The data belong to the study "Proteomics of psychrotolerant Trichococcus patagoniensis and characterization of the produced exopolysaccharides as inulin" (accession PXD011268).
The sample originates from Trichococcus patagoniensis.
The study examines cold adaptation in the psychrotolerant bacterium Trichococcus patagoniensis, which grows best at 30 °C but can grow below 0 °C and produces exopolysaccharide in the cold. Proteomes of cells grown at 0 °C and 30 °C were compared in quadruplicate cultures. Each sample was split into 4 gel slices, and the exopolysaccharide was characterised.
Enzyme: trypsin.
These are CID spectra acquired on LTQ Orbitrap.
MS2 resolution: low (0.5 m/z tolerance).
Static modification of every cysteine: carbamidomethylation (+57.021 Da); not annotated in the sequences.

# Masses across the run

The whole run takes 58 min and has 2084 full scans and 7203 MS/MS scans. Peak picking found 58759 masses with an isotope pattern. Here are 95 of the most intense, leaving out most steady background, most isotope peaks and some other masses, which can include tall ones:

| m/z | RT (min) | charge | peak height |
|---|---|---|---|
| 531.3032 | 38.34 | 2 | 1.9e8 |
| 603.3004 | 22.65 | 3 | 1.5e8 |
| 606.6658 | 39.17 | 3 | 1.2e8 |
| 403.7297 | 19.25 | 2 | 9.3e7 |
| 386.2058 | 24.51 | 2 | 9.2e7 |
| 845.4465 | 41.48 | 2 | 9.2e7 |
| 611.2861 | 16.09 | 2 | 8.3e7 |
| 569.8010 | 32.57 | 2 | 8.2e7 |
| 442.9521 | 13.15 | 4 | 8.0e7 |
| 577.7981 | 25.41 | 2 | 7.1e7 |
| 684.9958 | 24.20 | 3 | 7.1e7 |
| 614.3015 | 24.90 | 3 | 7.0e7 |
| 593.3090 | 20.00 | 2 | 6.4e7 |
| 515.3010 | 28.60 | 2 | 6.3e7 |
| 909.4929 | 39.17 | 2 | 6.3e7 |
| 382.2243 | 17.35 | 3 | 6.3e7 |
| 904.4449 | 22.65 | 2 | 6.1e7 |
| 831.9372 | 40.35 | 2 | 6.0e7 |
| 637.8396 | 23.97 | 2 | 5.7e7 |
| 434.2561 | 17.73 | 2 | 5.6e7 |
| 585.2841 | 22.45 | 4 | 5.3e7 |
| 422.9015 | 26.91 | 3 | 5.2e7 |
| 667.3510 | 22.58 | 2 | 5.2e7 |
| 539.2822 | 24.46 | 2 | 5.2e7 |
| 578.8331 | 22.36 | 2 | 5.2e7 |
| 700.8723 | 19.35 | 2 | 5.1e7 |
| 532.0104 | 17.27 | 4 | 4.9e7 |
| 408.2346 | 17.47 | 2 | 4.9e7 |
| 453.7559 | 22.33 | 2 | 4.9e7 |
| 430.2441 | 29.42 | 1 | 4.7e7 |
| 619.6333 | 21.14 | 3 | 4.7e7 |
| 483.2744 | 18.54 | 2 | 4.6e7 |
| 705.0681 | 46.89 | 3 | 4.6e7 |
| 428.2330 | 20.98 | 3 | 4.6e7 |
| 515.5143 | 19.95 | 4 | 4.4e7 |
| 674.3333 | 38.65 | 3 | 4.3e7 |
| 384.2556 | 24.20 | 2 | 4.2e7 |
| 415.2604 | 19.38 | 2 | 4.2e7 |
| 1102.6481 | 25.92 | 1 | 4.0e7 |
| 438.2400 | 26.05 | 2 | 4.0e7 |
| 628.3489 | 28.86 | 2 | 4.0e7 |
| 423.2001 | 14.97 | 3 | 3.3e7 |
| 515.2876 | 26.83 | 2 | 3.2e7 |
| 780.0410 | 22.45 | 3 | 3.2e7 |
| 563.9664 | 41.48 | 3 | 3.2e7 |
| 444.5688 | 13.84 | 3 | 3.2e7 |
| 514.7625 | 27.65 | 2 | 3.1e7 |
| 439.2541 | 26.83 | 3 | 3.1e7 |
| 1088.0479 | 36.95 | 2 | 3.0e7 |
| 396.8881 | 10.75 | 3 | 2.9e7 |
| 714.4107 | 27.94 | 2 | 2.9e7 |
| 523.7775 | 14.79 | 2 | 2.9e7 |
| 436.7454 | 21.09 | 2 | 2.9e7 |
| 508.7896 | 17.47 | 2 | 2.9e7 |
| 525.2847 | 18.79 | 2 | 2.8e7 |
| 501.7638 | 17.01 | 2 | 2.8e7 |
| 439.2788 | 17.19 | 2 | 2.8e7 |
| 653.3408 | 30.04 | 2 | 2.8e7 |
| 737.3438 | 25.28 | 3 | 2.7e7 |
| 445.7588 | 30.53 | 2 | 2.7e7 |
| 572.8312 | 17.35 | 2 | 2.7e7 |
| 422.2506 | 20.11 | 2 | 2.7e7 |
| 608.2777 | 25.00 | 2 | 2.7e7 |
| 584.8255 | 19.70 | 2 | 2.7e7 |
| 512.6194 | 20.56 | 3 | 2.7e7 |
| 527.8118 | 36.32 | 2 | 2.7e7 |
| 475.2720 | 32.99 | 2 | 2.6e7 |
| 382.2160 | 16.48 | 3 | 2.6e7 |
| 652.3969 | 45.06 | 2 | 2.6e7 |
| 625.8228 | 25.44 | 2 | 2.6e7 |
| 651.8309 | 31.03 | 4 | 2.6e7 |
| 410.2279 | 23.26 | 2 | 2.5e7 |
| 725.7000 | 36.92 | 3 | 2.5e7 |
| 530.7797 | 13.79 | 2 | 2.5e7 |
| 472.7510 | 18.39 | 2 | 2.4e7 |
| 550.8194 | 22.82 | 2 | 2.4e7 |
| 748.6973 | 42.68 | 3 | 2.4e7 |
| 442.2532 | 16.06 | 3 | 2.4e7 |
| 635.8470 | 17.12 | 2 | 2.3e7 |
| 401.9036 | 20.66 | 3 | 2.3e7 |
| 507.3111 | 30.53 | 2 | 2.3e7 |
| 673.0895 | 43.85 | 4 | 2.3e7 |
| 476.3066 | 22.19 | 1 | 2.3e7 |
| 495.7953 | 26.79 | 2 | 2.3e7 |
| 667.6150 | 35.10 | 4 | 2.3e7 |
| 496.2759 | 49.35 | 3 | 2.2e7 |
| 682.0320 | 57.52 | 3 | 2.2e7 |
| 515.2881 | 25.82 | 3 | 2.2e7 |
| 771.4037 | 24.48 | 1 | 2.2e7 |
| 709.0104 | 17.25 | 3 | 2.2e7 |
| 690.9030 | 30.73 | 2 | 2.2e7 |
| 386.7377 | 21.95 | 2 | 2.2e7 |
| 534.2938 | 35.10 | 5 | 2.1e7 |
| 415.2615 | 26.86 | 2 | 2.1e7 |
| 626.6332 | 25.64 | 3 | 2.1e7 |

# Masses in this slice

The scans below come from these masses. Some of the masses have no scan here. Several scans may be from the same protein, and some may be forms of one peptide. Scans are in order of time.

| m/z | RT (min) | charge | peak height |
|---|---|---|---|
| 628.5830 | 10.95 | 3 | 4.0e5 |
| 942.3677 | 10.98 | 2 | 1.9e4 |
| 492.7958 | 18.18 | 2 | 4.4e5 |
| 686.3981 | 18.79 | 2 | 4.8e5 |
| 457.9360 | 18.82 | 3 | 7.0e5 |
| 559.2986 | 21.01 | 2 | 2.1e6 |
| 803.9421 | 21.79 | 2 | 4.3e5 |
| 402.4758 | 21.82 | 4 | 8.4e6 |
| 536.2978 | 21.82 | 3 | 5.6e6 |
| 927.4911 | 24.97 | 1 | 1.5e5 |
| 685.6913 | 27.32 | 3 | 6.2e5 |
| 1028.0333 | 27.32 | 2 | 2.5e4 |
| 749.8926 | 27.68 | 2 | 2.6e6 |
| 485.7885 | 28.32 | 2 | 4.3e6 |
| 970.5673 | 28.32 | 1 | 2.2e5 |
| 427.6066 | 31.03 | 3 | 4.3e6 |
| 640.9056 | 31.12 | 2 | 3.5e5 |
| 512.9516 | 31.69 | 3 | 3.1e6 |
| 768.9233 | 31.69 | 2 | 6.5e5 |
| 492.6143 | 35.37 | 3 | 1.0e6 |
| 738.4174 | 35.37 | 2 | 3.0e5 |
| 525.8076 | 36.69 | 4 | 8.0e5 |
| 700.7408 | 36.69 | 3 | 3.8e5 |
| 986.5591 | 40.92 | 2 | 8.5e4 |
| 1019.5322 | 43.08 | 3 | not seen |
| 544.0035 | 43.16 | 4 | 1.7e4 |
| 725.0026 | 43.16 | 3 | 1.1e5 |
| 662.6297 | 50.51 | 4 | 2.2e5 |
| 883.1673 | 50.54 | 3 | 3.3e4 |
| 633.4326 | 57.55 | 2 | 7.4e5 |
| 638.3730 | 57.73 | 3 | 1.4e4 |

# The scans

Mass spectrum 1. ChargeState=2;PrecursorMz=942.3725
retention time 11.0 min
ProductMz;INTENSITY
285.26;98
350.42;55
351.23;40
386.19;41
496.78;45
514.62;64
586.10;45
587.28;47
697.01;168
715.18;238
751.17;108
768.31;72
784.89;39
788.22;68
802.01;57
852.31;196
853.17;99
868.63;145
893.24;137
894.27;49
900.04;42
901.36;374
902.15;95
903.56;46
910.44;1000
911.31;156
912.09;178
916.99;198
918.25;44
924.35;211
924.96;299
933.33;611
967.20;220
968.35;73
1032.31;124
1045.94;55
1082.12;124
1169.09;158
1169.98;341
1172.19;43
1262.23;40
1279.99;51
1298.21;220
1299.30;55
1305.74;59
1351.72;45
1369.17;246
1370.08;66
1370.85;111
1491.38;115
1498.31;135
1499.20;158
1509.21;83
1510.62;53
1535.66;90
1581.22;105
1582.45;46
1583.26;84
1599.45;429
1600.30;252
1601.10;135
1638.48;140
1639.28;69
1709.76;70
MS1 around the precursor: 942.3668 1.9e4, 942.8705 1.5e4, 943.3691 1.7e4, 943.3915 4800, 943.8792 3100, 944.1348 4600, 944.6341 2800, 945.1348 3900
Assignments:
b3+ 386.19
b6-H2O+ 697.01
b6+ 715.18
y6+ 751.17
b7+ 802.01
y7+ 852.31
y7+ 13C 853.17
y15++ 868.63
b8+ 916.99
precursor-H2O++ 933.33
y8+ 967.20
y8+ 13C 968.35
b9+ 1032.31
y9+ 1082.12
y10+ 1169.09
b11-H2O+ 1262.23
y11+ 1298.21
y11+ 13C 1299.30
y12+ 1369.17
y12+ 13C 1370.08
b13-H2O+ 1491.38
y13+ 1498.31
y13+ 13C 1499.20
b13+ 1509.21
y14-H2O+ 1581.22
y14+ 1599.45
y14+ 13C 1600.30
b14+ 1638.48
Candidates:
1. FHTEAESDDTM[Oxidation]NDEAR 0.99
From: Arginine--tRNA ligase (argS, A0A2T5IM40)

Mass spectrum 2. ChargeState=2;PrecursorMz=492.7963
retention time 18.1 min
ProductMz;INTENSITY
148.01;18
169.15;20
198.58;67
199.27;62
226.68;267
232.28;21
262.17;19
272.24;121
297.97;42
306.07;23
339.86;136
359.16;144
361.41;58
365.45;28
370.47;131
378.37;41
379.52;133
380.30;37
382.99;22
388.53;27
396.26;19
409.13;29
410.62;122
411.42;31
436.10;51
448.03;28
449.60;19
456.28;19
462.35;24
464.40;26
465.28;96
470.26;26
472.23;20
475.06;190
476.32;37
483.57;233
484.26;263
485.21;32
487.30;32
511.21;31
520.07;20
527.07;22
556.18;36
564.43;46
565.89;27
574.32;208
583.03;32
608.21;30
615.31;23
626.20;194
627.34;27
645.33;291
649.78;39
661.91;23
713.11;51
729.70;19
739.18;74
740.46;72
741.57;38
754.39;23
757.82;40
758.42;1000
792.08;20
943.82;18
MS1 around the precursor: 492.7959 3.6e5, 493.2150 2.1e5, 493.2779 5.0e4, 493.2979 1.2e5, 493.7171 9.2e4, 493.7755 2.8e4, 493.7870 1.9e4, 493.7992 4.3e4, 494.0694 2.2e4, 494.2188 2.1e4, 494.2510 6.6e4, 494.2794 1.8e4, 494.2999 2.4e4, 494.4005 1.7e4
Assignments:
a2+ 199.27
y2+ 272.24
y3+ 359.16
y7++ 379.52
precursor-H2O++ 483.57
y4+ 487.30
y5-H2O+ 556.18
y5+ 574.32
b6+ 626.20
y6+ 645.33
y7-H2O+ 740.46
y7-H2O+ 13C 741.57
y7+ 758.42
Candidates:
1. IILASQSPR 0.99
From: dTTP/UTP pyrophosphatase (C8U37_12419, A0A2T5IBA2)

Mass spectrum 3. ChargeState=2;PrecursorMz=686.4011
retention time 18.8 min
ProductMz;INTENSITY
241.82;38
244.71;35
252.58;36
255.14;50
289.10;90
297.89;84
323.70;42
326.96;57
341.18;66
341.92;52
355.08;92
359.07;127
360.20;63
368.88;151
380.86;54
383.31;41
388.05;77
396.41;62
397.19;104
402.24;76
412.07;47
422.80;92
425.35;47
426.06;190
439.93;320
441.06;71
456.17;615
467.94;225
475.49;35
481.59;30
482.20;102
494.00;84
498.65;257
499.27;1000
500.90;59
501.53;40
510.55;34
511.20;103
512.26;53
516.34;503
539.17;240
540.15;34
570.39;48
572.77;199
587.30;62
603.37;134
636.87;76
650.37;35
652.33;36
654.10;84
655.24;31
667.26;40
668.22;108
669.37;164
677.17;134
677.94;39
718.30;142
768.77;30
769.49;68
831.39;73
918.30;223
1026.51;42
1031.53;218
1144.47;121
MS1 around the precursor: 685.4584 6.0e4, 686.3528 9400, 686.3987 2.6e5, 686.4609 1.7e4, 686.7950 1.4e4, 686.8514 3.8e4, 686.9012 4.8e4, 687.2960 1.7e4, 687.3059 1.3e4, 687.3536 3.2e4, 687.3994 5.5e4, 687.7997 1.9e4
Assignments:
b3+ 341.18
y9++ 516.34
y10++ 572.77
y5+ 603.37
y11++ 636.87
precursor-H2O++ 677.17
y6+ 718.30
b7+ 769.49
y7+ 831.39
y8+ 918.30
b9+ 1026.51
y9+ 1031.53
y10+ 1144.47
Candidates:
1. VKILSIDKENGR 0.99
From: SSU ribosomal protein S1P (C8U37_10772, A0A2T5ILJ9)

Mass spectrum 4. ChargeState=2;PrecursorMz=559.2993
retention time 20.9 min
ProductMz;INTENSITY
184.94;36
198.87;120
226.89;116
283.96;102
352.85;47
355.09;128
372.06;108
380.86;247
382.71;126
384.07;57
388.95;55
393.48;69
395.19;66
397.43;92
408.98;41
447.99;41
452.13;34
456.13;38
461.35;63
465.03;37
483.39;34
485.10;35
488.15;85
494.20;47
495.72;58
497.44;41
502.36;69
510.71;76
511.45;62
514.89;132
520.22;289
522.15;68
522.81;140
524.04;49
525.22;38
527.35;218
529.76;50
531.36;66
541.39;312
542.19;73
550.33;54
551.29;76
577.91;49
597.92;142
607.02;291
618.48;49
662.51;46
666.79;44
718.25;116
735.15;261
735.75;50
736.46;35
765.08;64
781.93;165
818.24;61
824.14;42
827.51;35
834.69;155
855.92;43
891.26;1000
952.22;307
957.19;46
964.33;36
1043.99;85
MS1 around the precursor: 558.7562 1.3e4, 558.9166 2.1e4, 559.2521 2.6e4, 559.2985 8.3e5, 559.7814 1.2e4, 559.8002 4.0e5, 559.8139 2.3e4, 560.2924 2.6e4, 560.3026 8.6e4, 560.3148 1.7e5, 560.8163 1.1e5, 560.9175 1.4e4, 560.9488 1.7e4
Assignments:
a2+ 198.87
b2+ 226.89
b3+ 283.96
a4+ 355.09
y4+ 520.22
b6+ 597.92
y5+ 607.02
y6+ 735.15
b8+ 824.14
y8+ 891.26
b9+ 952.22
Candidates:
1. LLGVQSPEKM[Oxidation] 0.99
From: Arginine--tRNA ligase (argS, A0A2T5IM40)

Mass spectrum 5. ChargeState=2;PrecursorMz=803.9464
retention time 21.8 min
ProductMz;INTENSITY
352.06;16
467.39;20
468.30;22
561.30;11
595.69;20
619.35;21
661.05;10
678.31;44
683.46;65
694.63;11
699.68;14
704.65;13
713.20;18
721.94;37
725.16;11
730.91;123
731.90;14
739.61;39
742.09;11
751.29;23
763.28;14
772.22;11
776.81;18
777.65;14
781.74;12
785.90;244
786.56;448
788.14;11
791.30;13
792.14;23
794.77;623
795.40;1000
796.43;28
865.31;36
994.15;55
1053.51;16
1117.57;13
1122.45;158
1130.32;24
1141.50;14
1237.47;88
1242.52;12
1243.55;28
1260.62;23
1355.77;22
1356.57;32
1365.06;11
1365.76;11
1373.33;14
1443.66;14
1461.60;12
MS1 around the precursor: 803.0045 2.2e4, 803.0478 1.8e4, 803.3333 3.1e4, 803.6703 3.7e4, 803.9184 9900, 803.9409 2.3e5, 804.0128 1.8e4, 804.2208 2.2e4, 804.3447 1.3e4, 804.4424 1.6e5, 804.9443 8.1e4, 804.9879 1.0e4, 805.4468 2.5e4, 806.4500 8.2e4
Assignments:
b4-NH3+ 468.30
y11++ 619.35
y12++ 683.46
b13++ or y13-H2O++ 730.91
y7+ 751.29
precursor-H2O++ 794.77
y8+ 865.31
y10+ 1122.45
b10-NH3+ 1130.32
y11+ 1237.47
b11-NH3+ 1243.55
b11+ 1260.62
b12-H2O+ 1355.77
b12-NH3+ 1356.57
Candidates:
1. QIKDKENGSFLLSK 0.99
From: SSU ribosomal protein S1P (C8U37_10772, A0A2T5ILJ9)

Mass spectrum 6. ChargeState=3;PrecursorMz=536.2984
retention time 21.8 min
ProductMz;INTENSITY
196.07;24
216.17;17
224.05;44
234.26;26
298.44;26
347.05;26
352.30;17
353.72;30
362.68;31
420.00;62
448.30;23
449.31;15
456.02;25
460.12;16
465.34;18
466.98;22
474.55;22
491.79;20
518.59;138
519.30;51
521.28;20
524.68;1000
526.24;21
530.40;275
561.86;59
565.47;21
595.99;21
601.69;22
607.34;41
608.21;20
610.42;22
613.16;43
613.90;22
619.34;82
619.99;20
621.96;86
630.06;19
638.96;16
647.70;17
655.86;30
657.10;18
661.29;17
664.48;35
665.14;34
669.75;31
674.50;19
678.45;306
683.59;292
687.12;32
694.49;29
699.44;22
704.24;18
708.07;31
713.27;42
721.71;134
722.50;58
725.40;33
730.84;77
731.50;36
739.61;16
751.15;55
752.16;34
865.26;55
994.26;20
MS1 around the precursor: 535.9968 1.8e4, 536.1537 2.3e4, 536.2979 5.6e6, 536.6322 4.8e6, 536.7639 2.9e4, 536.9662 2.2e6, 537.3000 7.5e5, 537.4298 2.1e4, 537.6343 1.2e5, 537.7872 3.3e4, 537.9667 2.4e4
Same neutral mass as scan 5, at another charge and at about the same time. Shared peaks include that scan's y7+, y8+, y11++ and y12++.
Assignments:
b2-H2O+ 224.05
y3+ 347.05
precursor-H2O+++ 530.40
y10++ 561.86
y5+ 607.34
y5+ 13C 608.21
b5+ 613.16
y11++ 619.34
b11-H2O++ 621.96
b12-H2O++ 678.45
y12++ 683.59
b13-H2O++ 721.71
y7+ 751.15
y7+ 13C 752.16
y8+ 865.26
Candidates:
1. QIKDKENGSFLLSK 0.99
From: SSU ribosomal protein S1P (C8U37_10772, A0A2T5ILJ9)

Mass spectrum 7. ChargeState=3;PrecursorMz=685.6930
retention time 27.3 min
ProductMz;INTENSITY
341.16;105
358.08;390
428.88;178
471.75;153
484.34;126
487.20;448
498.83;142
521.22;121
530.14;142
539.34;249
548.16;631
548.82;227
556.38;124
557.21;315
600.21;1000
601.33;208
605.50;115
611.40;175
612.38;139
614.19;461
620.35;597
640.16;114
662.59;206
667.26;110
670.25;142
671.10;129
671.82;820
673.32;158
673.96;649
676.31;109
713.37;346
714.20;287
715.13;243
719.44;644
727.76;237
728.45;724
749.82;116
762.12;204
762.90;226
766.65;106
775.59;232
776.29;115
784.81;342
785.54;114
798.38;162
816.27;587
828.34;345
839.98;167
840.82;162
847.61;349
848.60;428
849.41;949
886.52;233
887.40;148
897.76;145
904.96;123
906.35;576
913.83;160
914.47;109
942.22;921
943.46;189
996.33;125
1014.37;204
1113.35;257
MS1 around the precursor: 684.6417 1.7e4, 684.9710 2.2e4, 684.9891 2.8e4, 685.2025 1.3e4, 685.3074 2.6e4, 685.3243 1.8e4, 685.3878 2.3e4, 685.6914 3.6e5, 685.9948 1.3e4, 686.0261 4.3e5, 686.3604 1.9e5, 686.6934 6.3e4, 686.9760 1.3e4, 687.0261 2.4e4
Assignments:
y3+ or b3+ 358.08
y8++ 471.75
y4+ 487.20
b10-H2O++ 498.83
y9++ 521.22
b5+ or b11++ 557.21
y5+ 600.21
y5+ 13C 601.33
b6+ or b12++ 614.19
y11++ 620.35
b13++ 671.82
y6+ 713.37
b14-H2O++ 719.44
b14++ 728.45
y14++ 749.82
b15++ 784.81
b8+ 816.27
y7+ 828.34
y16++ or b16++ 849.41
b17++ 906.35
y17++ 913.83
b10+ 1014.37
Candidates:
1. LDEAKGTTPTVNDIIENPK 0.99
From: Lipoprotein (C8U37_11719, A0A2T5IF23)

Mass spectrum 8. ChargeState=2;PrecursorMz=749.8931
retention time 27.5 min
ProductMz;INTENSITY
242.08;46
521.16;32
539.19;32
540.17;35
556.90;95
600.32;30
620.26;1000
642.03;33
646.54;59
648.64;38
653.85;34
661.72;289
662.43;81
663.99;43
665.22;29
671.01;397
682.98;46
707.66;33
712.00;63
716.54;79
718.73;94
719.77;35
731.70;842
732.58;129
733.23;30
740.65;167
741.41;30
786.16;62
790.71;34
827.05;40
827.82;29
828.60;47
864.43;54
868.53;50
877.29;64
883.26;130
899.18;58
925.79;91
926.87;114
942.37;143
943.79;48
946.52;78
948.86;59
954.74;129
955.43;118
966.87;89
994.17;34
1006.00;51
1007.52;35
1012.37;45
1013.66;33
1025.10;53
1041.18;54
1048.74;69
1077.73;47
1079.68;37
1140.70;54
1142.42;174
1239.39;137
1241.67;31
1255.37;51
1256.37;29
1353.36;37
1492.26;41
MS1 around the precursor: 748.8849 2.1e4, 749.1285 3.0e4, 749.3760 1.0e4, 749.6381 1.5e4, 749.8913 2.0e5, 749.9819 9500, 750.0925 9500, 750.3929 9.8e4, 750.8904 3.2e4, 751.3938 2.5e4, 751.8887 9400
Against scan 7, this peptide measures about 556.29 Da lighter. Recurring here: that scan's y5+, y9++ and y11++.
Assignments:
b3-H2O+ 242.08
y9++ 521.16
b6-H2O+ 539.19
b6+ 556.90
y5+ 600.32
y11++ 620.26
y12-H2O++ 661.72
b7+ or y12++ 671.01
precursor-H2O++ 740.65
b8+ 786.16
b9+ 899.18
y8+ 942.37
b10-H2O+ 994.17
b10+ 1012.37
y10+ 1142.42
y11+ 1239.39
b12+ 1255.37
b12+ 13C 1256.37
Candidates:
1. GTTPTVNDIIENPK 0.99
From: Lipoprotein (C8U37_11719, A0A2T5IF23)

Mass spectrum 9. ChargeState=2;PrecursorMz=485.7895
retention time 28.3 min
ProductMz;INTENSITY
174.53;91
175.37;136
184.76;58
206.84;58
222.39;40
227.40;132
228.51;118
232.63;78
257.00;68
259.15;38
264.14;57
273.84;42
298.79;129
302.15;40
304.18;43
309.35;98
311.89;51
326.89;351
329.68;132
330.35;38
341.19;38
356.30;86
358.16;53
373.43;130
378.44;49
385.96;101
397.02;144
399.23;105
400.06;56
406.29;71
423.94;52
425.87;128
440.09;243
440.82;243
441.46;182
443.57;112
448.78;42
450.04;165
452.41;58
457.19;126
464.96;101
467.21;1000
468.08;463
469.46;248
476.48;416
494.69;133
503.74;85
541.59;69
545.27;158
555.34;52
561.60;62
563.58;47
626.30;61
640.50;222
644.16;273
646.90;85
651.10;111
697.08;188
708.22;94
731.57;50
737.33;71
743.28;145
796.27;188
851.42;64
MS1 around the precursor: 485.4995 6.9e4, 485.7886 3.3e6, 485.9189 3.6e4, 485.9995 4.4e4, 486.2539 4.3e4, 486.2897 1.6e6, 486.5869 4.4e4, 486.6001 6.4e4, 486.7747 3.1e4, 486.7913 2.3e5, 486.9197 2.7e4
Assignments:
y2-NH3+ 257.00
y2+ 273.84
b4+ 326.89
y9++ 457.19
precursor-H2O++ 476.48
y5+ 545.27
y6-H2O+ 626.30
y6+ 644.16
b8+ 697.08
y7+ 743.28
b9+ 796.27
Candidates:
1. GGLVVDVGVR 0.99
From: SSU ribosomal protein S1P (C8U37_10772, A0A2T5ILJ9)

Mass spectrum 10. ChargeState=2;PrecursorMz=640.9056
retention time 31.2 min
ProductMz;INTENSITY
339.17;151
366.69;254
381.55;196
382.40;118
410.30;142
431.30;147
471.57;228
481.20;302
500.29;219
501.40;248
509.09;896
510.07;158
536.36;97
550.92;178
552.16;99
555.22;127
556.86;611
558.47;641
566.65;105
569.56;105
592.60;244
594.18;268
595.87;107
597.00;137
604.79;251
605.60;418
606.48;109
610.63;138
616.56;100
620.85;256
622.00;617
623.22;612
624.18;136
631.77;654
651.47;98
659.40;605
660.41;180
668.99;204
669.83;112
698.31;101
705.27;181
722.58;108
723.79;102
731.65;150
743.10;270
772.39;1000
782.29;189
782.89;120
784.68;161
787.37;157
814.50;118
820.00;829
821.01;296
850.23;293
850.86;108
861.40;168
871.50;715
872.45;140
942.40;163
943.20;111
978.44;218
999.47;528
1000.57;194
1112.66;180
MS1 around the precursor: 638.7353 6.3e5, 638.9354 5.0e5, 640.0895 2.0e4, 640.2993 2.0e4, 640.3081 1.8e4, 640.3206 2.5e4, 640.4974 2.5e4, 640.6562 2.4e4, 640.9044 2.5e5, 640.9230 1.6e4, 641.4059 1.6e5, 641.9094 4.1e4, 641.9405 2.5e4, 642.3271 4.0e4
Assignments:
b4+ 339.17
b5+ 410.30
y10++ 500.29
y4+ 501.40
b6+ 509.09
b6+ 13C 510.07
y11++ 556.86
y5+ 558.47
y12++ 605.60
precursor-H2O++ 631.77
y6+ 659.40
y6+ 13C 660.41
b8-H2O+ 705.27
y7+ 772.39
b10-H2O+ 861.40
y8+ 871.50
y8+ 13C 872.45
y9+ 942.40
b11+ 978.44
y10+ 999.47
y10+ 13C 1000.57
y11+ 1112.66
Candidates:
1. APIGAVLTGVVKR 0.99
From: SSU ribosomal protein S1P (C8U37_10772, A0A2T5ILJ9)

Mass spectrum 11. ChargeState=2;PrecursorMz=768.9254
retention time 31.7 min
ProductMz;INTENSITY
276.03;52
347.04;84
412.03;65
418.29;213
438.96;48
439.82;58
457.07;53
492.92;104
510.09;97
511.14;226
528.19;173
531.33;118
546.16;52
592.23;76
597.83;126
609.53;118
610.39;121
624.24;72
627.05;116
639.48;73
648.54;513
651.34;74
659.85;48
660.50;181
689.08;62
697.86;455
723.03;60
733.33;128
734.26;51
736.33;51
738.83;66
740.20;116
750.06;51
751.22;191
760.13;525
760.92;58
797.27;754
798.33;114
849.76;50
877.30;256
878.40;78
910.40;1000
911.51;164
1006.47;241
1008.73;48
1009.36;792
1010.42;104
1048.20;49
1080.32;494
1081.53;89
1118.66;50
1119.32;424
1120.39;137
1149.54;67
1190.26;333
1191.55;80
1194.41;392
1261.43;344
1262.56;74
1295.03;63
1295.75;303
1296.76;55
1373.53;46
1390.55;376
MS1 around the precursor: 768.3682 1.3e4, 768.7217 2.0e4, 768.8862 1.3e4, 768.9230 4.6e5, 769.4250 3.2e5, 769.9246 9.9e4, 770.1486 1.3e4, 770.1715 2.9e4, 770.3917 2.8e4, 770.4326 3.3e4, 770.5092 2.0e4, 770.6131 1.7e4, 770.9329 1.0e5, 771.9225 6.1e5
Assignments:
y2+ 276.03
y3+ 347.04
y4+ 418.29
b5+ 457.07
b6-H2O+ 510.09
b6-NH3+ 511.14
b6+ 528.19
y5+ 531.33
y11++ 597.83
b7+ 627.05
y12++ 648.54
y13++ 697.86
y14++ 733.33
b8+ 740.20
precursor-H2O++ 760.13
y7+ 797.27
y7+ 13C 798.33
b9+ 877.30
b9+ 13C 878.40
y8+ 910.40
y8+ 13C 911.51
b10+ 1006.47
y9+ 1009.36
y9+ 13C 1010.42
y10+ 1080.32
b11+ 1119.32
b11+ 13C 1120.39
b12+ 1190.26
y11+ 1194.41
b13+ 1261.43
b13+ 13C 1262.56
y12+ 1295.75
y12+ 13C 1296.76
b14-NH3+ 1373.53
b14+ 1390.55
Candidates:
1. AAVTNAVLHEIAAEK 0.99
From: Arginine--tRNA ligase (argS, A0A2T5IM40)

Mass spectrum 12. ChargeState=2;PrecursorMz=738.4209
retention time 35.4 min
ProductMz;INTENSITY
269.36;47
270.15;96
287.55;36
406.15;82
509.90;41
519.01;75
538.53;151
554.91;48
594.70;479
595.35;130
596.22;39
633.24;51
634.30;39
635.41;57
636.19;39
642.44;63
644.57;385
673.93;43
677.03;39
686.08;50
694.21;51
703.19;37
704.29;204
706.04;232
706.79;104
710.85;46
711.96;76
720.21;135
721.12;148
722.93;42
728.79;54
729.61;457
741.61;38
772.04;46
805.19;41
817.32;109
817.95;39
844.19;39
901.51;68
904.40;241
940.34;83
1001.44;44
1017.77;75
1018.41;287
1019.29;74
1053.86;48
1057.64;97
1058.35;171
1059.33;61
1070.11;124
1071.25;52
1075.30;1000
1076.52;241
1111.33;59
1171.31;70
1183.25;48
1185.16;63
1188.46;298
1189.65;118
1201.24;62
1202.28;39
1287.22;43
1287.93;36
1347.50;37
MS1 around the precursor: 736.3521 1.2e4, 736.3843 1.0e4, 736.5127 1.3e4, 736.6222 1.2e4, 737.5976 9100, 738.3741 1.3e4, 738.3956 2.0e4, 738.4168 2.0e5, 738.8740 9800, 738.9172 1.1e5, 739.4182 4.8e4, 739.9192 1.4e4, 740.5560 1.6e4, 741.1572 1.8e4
Assignments:
b3-H2O+ 270.15
y3+ 406.15
y4+ 519.01
y10++ 538.53
y11++ 594.70
y5+ 633.24
y12++ 644.57
y6+ 704.29
precursor-H2O++ 729.61
y7+ 817.32
y8+ 904.40
b10-NH3+ 940.34
y9-NH3+ 1001.44
y9+ 1018.41
y9+ 13C 1019.29
y10-NH3+ 1058.35
y10-NH3+ 13C 1059.33
y10+ 1075.30
y11+ 1188.46
y11+ 13C 1189.65
Candidates:
1. STVIGNSLANIMKK 0.99
From: Arginine--tRNA ligase (argS, A0A2T5IM40)

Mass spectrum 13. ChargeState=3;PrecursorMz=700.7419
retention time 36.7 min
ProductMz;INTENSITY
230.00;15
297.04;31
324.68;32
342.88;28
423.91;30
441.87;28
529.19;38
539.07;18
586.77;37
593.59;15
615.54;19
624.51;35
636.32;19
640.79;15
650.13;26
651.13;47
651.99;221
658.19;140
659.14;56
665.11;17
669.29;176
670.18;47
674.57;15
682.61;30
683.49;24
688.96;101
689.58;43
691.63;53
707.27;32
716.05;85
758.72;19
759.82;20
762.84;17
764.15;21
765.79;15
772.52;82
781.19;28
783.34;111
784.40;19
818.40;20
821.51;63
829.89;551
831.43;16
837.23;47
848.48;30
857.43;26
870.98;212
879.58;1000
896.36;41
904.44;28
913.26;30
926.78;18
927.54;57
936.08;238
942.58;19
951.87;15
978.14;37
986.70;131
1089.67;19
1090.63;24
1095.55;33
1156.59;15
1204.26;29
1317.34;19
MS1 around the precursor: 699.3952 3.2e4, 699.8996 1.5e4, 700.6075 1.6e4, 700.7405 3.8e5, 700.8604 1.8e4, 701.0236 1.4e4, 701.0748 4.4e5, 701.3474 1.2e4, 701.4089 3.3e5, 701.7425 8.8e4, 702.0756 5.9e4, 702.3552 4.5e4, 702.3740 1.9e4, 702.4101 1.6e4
Assignments:
b4+ 342.88
a6+ 529.19
y17+++ 658.19
y6+ 669.29
y12++ or b13++ 716.05
y13++ 772.52
b8-H2O+ 781.19
y7+ 783.34
y7+ 13C 784.40
y14++ 829.89
y15-NH3++ or y15-H2O++ 870.98
y15++ 879.58
y8+ 896.36
b17-H2O++ 904.44
y16++ 936.08
y17++ 986.70
b10+ 1090.63
Candidates:
1. GATIVDLEKYNLNPALIKK 0.99
From: Arginine--tRNA ligase (argS, A0A2T5IM40)

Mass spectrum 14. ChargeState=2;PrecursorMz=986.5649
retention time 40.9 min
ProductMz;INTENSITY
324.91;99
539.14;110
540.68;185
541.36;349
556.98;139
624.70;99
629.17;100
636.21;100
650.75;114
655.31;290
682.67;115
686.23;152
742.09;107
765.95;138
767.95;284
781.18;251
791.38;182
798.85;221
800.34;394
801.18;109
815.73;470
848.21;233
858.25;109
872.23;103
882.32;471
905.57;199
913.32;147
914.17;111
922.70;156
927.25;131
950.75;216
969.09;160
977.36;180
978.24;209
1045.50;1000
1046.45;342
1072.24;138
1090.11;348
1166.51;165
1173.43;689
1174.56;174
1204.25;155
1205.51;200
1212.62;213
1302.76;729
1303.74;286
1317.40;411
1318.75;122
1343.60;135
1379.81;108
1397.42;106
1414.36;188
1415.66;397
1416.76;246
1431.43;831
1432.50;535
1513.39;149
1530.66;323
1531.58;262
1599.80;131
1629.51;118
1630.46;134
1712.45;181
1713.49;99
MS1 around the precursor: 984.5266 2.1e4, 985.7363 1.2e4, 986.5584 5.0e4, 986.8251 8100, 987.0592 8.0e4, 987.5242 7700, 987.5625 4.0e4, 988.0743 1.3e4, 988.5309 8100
Against scan 13, the neutral mass is about 128.09 Da lighter. Shifted by that mass, divided by the ion's charge: that scan's y6+ to 541.36 (y5+ here), y7+ to 655.31 (y6+ here), y14++ to 765.95 (y13++ here), y15++ to 815.73 (y14++ here).
Assignments:
b4-H2O+ 324.91
b6-H2O+ 539.14
y5+ 541.36
b6+ 556.98
y6+ 655.31
y13++ 765.95
b8-H2O+ 781.18
b15++ 800.34
y14++ 815.73
y8+ 882.32
b17++ or y16-H2O++ 913.32
b9+ 927.25
precursor-H2O++ 977.36
y9+ 1045.50
y9+ 13C 1046.45
b10-H2O+ 1072.24
y10+ 1173.43
y10+ 13C 1174.56
b11+ 1204.25
y11+ 1302.76
y11+ 13C 1303.74
b12+ 1317.40
y12+ 1415.66
y12+ 13C 1416.76
b13+ 1431.43
b13+ 13C 1432.50
y13+ 1530.66
y13+ 13C 1531.58
b15+ 1599.80
y14+ 1629.51
y14+ 13C 1630.46
Candidates:
1. GATIVDLEKYNLNPALIK 0.99
From: Arginine--tRNA ligase (argS, A0A2T5IM40)

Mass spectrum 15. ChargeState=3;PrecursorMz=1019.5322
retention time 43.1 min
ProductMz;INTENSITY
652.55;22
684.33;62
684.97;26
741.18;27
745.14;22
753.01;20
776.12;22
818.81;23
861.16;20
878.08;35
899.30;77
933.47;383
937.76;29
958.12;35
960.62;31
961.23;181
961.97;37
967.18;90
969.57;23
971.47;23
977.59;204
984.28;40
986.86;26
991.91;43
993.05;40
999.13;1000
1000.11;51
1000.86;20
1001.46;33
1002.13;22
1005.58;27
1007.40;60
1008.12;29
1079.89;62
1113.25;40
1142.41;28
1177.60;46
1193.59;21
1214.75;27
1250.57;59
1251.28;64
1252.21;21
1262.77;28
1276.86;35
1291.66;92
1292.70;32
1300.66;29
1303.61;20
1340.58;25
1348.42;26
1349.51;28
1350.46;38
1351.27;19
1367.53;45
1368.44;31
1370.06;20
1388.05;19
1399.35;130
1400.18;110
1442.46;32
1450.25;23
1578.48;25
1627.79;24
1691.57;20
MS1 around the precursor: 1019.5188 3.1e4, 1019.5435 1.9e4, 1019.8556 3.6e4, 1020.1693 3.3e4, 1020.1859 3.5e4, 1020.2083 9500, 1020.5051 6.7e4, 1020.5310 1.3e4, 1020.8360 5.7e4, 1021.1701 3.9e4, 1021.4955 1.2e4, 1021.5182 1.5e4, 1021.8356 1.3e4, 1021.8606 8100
Assignments:
b9+ 899.30
y25+++ 933.47
y26-H2O+++ or y26-NH3+++ 961.23
y26+++ 967.18
b18++ 971.47
y21++ 1193.59
b22++ 1214.75
y11+ 1262.77
y23-NH3++ or y23-H2O++ 1291.66
y25++ 1399.35
Candidates:
1. GTTPTVNDIIENPKNISFEELDAAQIAR 0.90
From: Lipoprotein (C8U37_11719, A0A2T5IF23)

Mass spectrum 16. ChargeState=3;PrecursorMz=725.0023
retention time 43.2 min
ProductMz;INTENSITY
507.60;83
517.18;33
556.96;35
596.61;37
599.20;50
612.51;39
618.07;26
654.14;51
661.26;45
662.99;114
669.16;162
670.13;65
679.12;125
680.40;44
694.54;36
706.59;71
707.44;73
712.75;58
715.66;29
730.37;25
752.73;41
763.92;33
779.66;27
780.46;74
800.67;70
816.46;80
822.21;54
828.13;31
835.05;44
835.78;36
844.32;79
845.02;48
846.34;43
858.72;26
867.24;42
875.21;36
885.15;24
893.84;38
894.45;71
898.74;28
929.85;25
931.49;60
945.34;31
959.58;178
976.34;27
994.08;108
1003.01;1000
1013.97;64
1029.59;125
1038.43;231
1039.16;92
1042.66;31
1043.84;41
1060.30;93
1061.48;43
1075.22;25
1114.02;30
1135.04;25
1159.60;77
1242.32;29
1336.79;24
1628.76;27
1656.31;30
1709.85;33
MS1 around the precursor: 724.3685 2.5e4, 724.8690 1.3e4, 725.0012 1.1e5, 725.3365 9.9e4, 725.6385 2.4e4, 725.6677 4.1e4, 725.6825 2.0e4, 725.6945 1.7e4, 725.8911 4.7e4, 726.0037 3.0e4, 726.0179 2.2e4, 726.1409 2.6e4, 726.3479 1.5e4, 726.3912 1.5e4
Assignments:
b9++ 507.60
y17-H2O+++ 662.99
y6+ or y17+++ 669.16
b12++ 679.12
b7+ 730.37
b13++ 752.73
y7+ 816.46
y14++ 844.32
b8+ 867.24
y15++ 893.84
y8+ 931.49
y16++ 959.58
y17-H2O++ 994.08
y17++ 1003.01
b18++ 1013.97
y18-H2O++ 1029.59
y18++ 1038.43
y9+ 1060.30
y9+ 13C 1061.48
y10+ 1159.60
Candidates:
1. PASMVEDHFVEDFSSYKGK 0.99
From: SSU ribosomal protein S1P (C8U37_10772, A0A2T5ILJ9)

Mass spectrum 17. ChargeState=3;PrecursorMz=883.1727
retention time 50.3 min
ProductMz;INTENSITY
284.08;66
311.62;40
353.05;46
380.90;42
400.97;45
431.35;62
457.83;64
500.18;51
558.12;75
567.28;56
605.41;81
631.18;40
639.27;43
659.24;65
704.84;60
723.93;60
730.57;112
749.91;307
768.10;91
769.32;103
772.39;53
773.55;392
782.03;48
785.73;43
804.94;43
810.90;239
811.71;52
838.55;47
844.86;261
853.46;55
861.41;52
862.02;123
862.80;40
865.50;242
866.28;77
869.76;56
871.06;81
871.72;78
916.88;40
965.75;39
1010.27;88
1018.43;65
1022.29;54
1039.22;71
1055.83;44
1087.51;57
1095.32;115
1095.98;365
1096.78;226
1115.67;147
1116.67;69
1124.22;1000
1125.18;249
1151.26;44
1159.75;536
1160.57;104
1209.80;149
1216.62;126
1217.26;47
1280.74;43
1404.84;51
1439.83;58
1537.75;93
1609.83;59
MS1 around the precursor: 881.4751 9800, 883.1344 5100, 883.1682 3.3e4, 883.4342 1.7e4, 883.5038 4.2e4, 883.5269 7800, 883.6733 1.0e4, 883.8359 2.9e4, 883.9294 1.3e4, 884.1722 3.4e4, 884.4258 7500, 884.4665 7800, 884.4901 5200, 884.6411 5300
Relative to scan 10, the neutral mass is about 1366.70 Da heavier. Recurring here: scan 10's y7+, y8+ and y12++.
Assignments:
y12++ 605.41
y14++ 704.84
y22+++ 749.91
y15++ 769.32
y7+ 772.39
y23+++ 773.55
y16++ 804.94
y17++ 862.02
y8+ 871.72
y21++ 1095.98
y22++ 1124.22
y23++ 1159.75
y12+ 1209.80
y24++ 1216.62
y13+ 1280.74
y15+ 1537.75
Candidates:
1. DTLAGPWNAIAEKAPIGAVLTGVVKR 0.99
From: SSU ribosomal protein S1P (C8U37_10772, A0A2T5ILJ9)

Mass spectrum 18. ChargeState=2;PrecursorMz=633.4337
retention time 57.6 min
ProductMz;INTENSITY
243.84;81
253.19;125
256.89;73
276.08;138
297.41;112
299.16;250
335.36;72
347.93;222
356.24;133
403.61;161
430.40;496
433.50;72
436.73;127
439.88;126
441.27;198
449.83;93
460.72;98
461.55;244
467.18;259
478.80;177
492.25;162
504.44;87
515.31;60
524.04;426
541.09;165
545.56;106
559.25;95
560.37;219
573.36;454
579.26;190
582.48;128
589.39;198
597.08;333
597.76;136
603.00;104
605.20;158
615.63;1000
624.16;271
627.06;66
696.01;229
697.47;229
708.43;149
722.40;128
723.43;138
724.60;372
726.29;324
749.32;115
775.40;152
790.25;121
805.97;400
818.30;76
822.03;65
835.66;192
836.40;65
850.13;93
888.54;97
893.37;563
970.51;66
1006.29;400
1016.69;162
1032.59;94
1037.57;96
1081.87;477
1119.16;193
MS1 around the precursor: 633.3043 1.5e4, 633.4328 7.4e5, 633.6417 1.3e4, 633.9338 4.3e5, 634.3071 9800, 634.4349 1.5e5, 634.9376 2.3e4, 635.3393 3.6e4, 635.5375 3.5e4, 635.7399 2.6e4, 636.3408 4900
Assignments:
y4+ 430.40
b5+ 524.04
y11++ 597.76
precursor-H2O++ 624.16
b7+ 723.43
b8-H2O+ 818.30
b8+ 836.40
b9+ 893.37
b10+ 1006.29
y10+ 1081.87
Candidates:
1. ALLLLQAIGLIK 0.95
From: Lipoprotein (C8U37_11719, A0A2T5IF23)

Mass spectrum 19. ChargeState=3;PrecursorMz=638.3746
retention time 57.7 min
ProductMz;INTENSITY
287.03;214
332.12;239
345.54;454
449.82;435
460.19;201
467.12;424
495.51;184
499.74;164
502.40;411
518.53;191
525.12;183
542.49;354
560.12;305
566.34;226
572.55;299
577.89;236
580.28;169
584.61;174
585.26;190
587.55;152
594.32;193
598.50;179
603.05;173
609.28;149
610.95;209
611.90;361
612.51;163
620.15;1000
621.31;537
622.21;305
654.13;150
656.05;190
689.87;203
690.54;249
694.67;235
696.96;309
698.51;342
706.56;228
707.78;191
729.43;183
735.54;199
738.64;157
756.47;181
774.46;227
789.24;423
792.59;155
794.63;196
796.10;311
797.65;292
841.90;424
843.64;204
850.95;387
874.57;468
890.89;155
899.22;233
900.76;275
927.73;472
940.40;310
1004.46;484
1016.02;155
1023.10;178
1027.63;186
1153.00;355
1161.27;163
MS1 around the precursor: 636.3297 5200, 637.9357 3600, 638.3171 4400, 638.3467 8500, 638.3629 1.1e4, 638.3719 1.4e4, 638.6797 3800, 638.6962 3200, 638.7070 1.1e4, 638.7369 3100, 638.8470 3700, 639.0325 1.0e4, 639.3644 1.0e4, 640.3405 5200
Assignments:
y4+ 460.19
y11++ 609.28
b11++ 612.51
y6+ 690.54
y14++ 794.63
y15++ 850.95
y9+ 1004.46
Candidates:
1. VILLEEVLNEATELSLK 0.85
From: Arginine--tRNA ligase (argS, A0A2T5IM40)

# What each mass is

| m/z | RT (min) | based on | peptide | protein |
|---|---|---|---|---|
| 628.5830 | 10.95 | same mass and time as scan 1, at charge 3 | FHTEAESDDTM[Oxidation]NDEAR | argS |
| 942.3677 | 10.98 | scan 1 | FHTEAESDDTM[Oxidation]NDEAR | argS |
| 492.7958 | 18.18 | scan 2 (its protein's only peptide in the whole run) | IILASQSPR | dTTP/UTP pyrophosphatase (A0A2T5IBA2) (rests on one peptide) |
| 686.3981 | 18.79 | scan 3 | VKILSIDKENGR | SSU ribosomal protein S1P (A0A2T5ILJ9) |
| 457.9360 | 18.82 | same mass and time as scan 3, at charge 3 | VKILSIDKENGR | SSU ribosomal protein S1P (A0A2T5ILJ9) |
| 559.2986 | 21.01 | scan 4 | LLGVQSPEKM[Oxidation] | argS |
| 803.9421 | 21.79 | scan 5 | QIKDKENGSFLLSK | SSU ribosomal protein S1P (A0A2T5ILJ9) |
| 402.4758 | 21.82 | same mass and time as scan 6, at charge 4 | QIKDKENGSFLLSK | SSU ribosomal protein S1P (A0A2T5ILJ9) |
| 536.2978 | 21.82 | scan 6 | QIKDKENGSFLLSK | SSU ribosomal protein S1P (A0A2T5ILJ9) |
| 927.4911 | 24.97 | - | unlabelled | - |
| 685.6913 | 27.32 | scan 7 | LDEAKGTTPTVNDIIENPK | Lipoprotein (A0A2T5IF23) |
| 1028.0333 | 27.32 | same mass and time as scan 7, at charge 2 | LDEAKGTTPTVNDIIENPK | Lipoprotein (A0A2T5IF23) |
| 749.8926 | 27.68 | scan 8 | GTTPTVNDIIENPK | Lipoprotein (A0A2T5IF23) |
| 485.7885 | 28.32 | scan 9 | GGLVVDVGVR | SSU ribosomal protein S1P (A0A2T5ILJ9) |
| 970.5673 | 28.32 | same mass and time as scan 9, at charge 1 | GGLVVDVGVR | SSU ribosomal protein S1P (A0A2T5ILJ9) |
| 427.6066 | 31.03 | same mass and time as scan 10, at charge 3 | APIGAVLTGVVKR | SSU ribosomal protein S1P (A0A2T5ILJ9) |
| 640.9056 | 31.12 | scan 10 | APIGAVLTGVVKR | SSU ribosomal protein S1P (A0A2T5ILJ9) |
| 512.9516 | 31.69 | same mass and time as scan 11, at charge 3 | AAVTNAVLHEIAAEK | argS |
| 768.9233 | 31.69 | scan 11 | AAVTNAVLHEIAAEK | argS |
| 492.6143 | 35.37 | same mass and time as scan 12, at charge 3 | STVIGNSLANIMKK | argS |
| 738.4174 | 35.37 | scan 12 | STVIGNSLANIMKK | argS |
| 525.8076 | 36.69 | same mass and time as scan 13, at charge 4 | GATIVDLEKYNLNPALIKK | argS |
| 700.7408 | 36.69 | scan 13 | GATIVDLEKYNLNPALIKK | argS |
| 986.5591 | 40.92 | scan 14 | GATIVDLEKYNLNPALIK | argS |
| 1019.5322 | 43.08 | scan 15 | GTTPTVNDIIENPKNISFEELDAAQIAR | Lipoprotein (A0A2T5IF23) |
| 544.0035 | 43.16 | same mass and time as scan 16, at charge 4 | PASMVEDHFVEDFSSYKGK | SSU ribosomal protein S1P (A0A2T5ILJ9) |
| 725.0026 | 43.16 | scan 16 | PASMVEDHFVEDFSSYKGK | SSU ribosomal protein S1P (A0A2T5ILJ9) |
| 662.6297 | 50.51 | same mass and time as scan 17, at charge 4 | DTLAGPWNAIAEKAPIGAVLTGVVKR | SSU ribosomal protein S1P (A0A2T5ILJ9) |
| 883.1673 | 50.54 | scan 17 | DTLAGPWNAIAEKAPIGAVLTGVVKR | SSU ribosomal protein S1P (A0A2T5ILJ9) |
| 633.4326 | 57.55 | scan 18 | ALLLLQAIGLIK | Lipoprotein (A0A2T5IF23) |
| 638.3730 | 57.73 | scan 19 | VILLEEVLNEATELSLK | argS |

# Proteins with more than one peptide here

- Scans 1, 4, 11, 12, 13, 14 and 19: 7 peptides of Arginine--tRNA ligase (argS, A0A2T5IM40). These scans cover residues 87-101, 135-148, 197-212, 282-300, 379-395 and 556-565 of its 565 residues.
- Scans 3, 5, 6, 9, 10, 16 and 17: 6 peptides of SSU ribosomal protein S1P (C8U37_10772, A0A2T5ILJ9). These scans cover residues 93-106, 138-147, 151-169, 262-273 and 280-305 of its 420 residues.
- Scans 7, 8, 15 and 18: 4 peptides of Lipoprotein (C8U37_11719, A0A2T5IF23). These scans cover residues 153-197 of its 284 residues.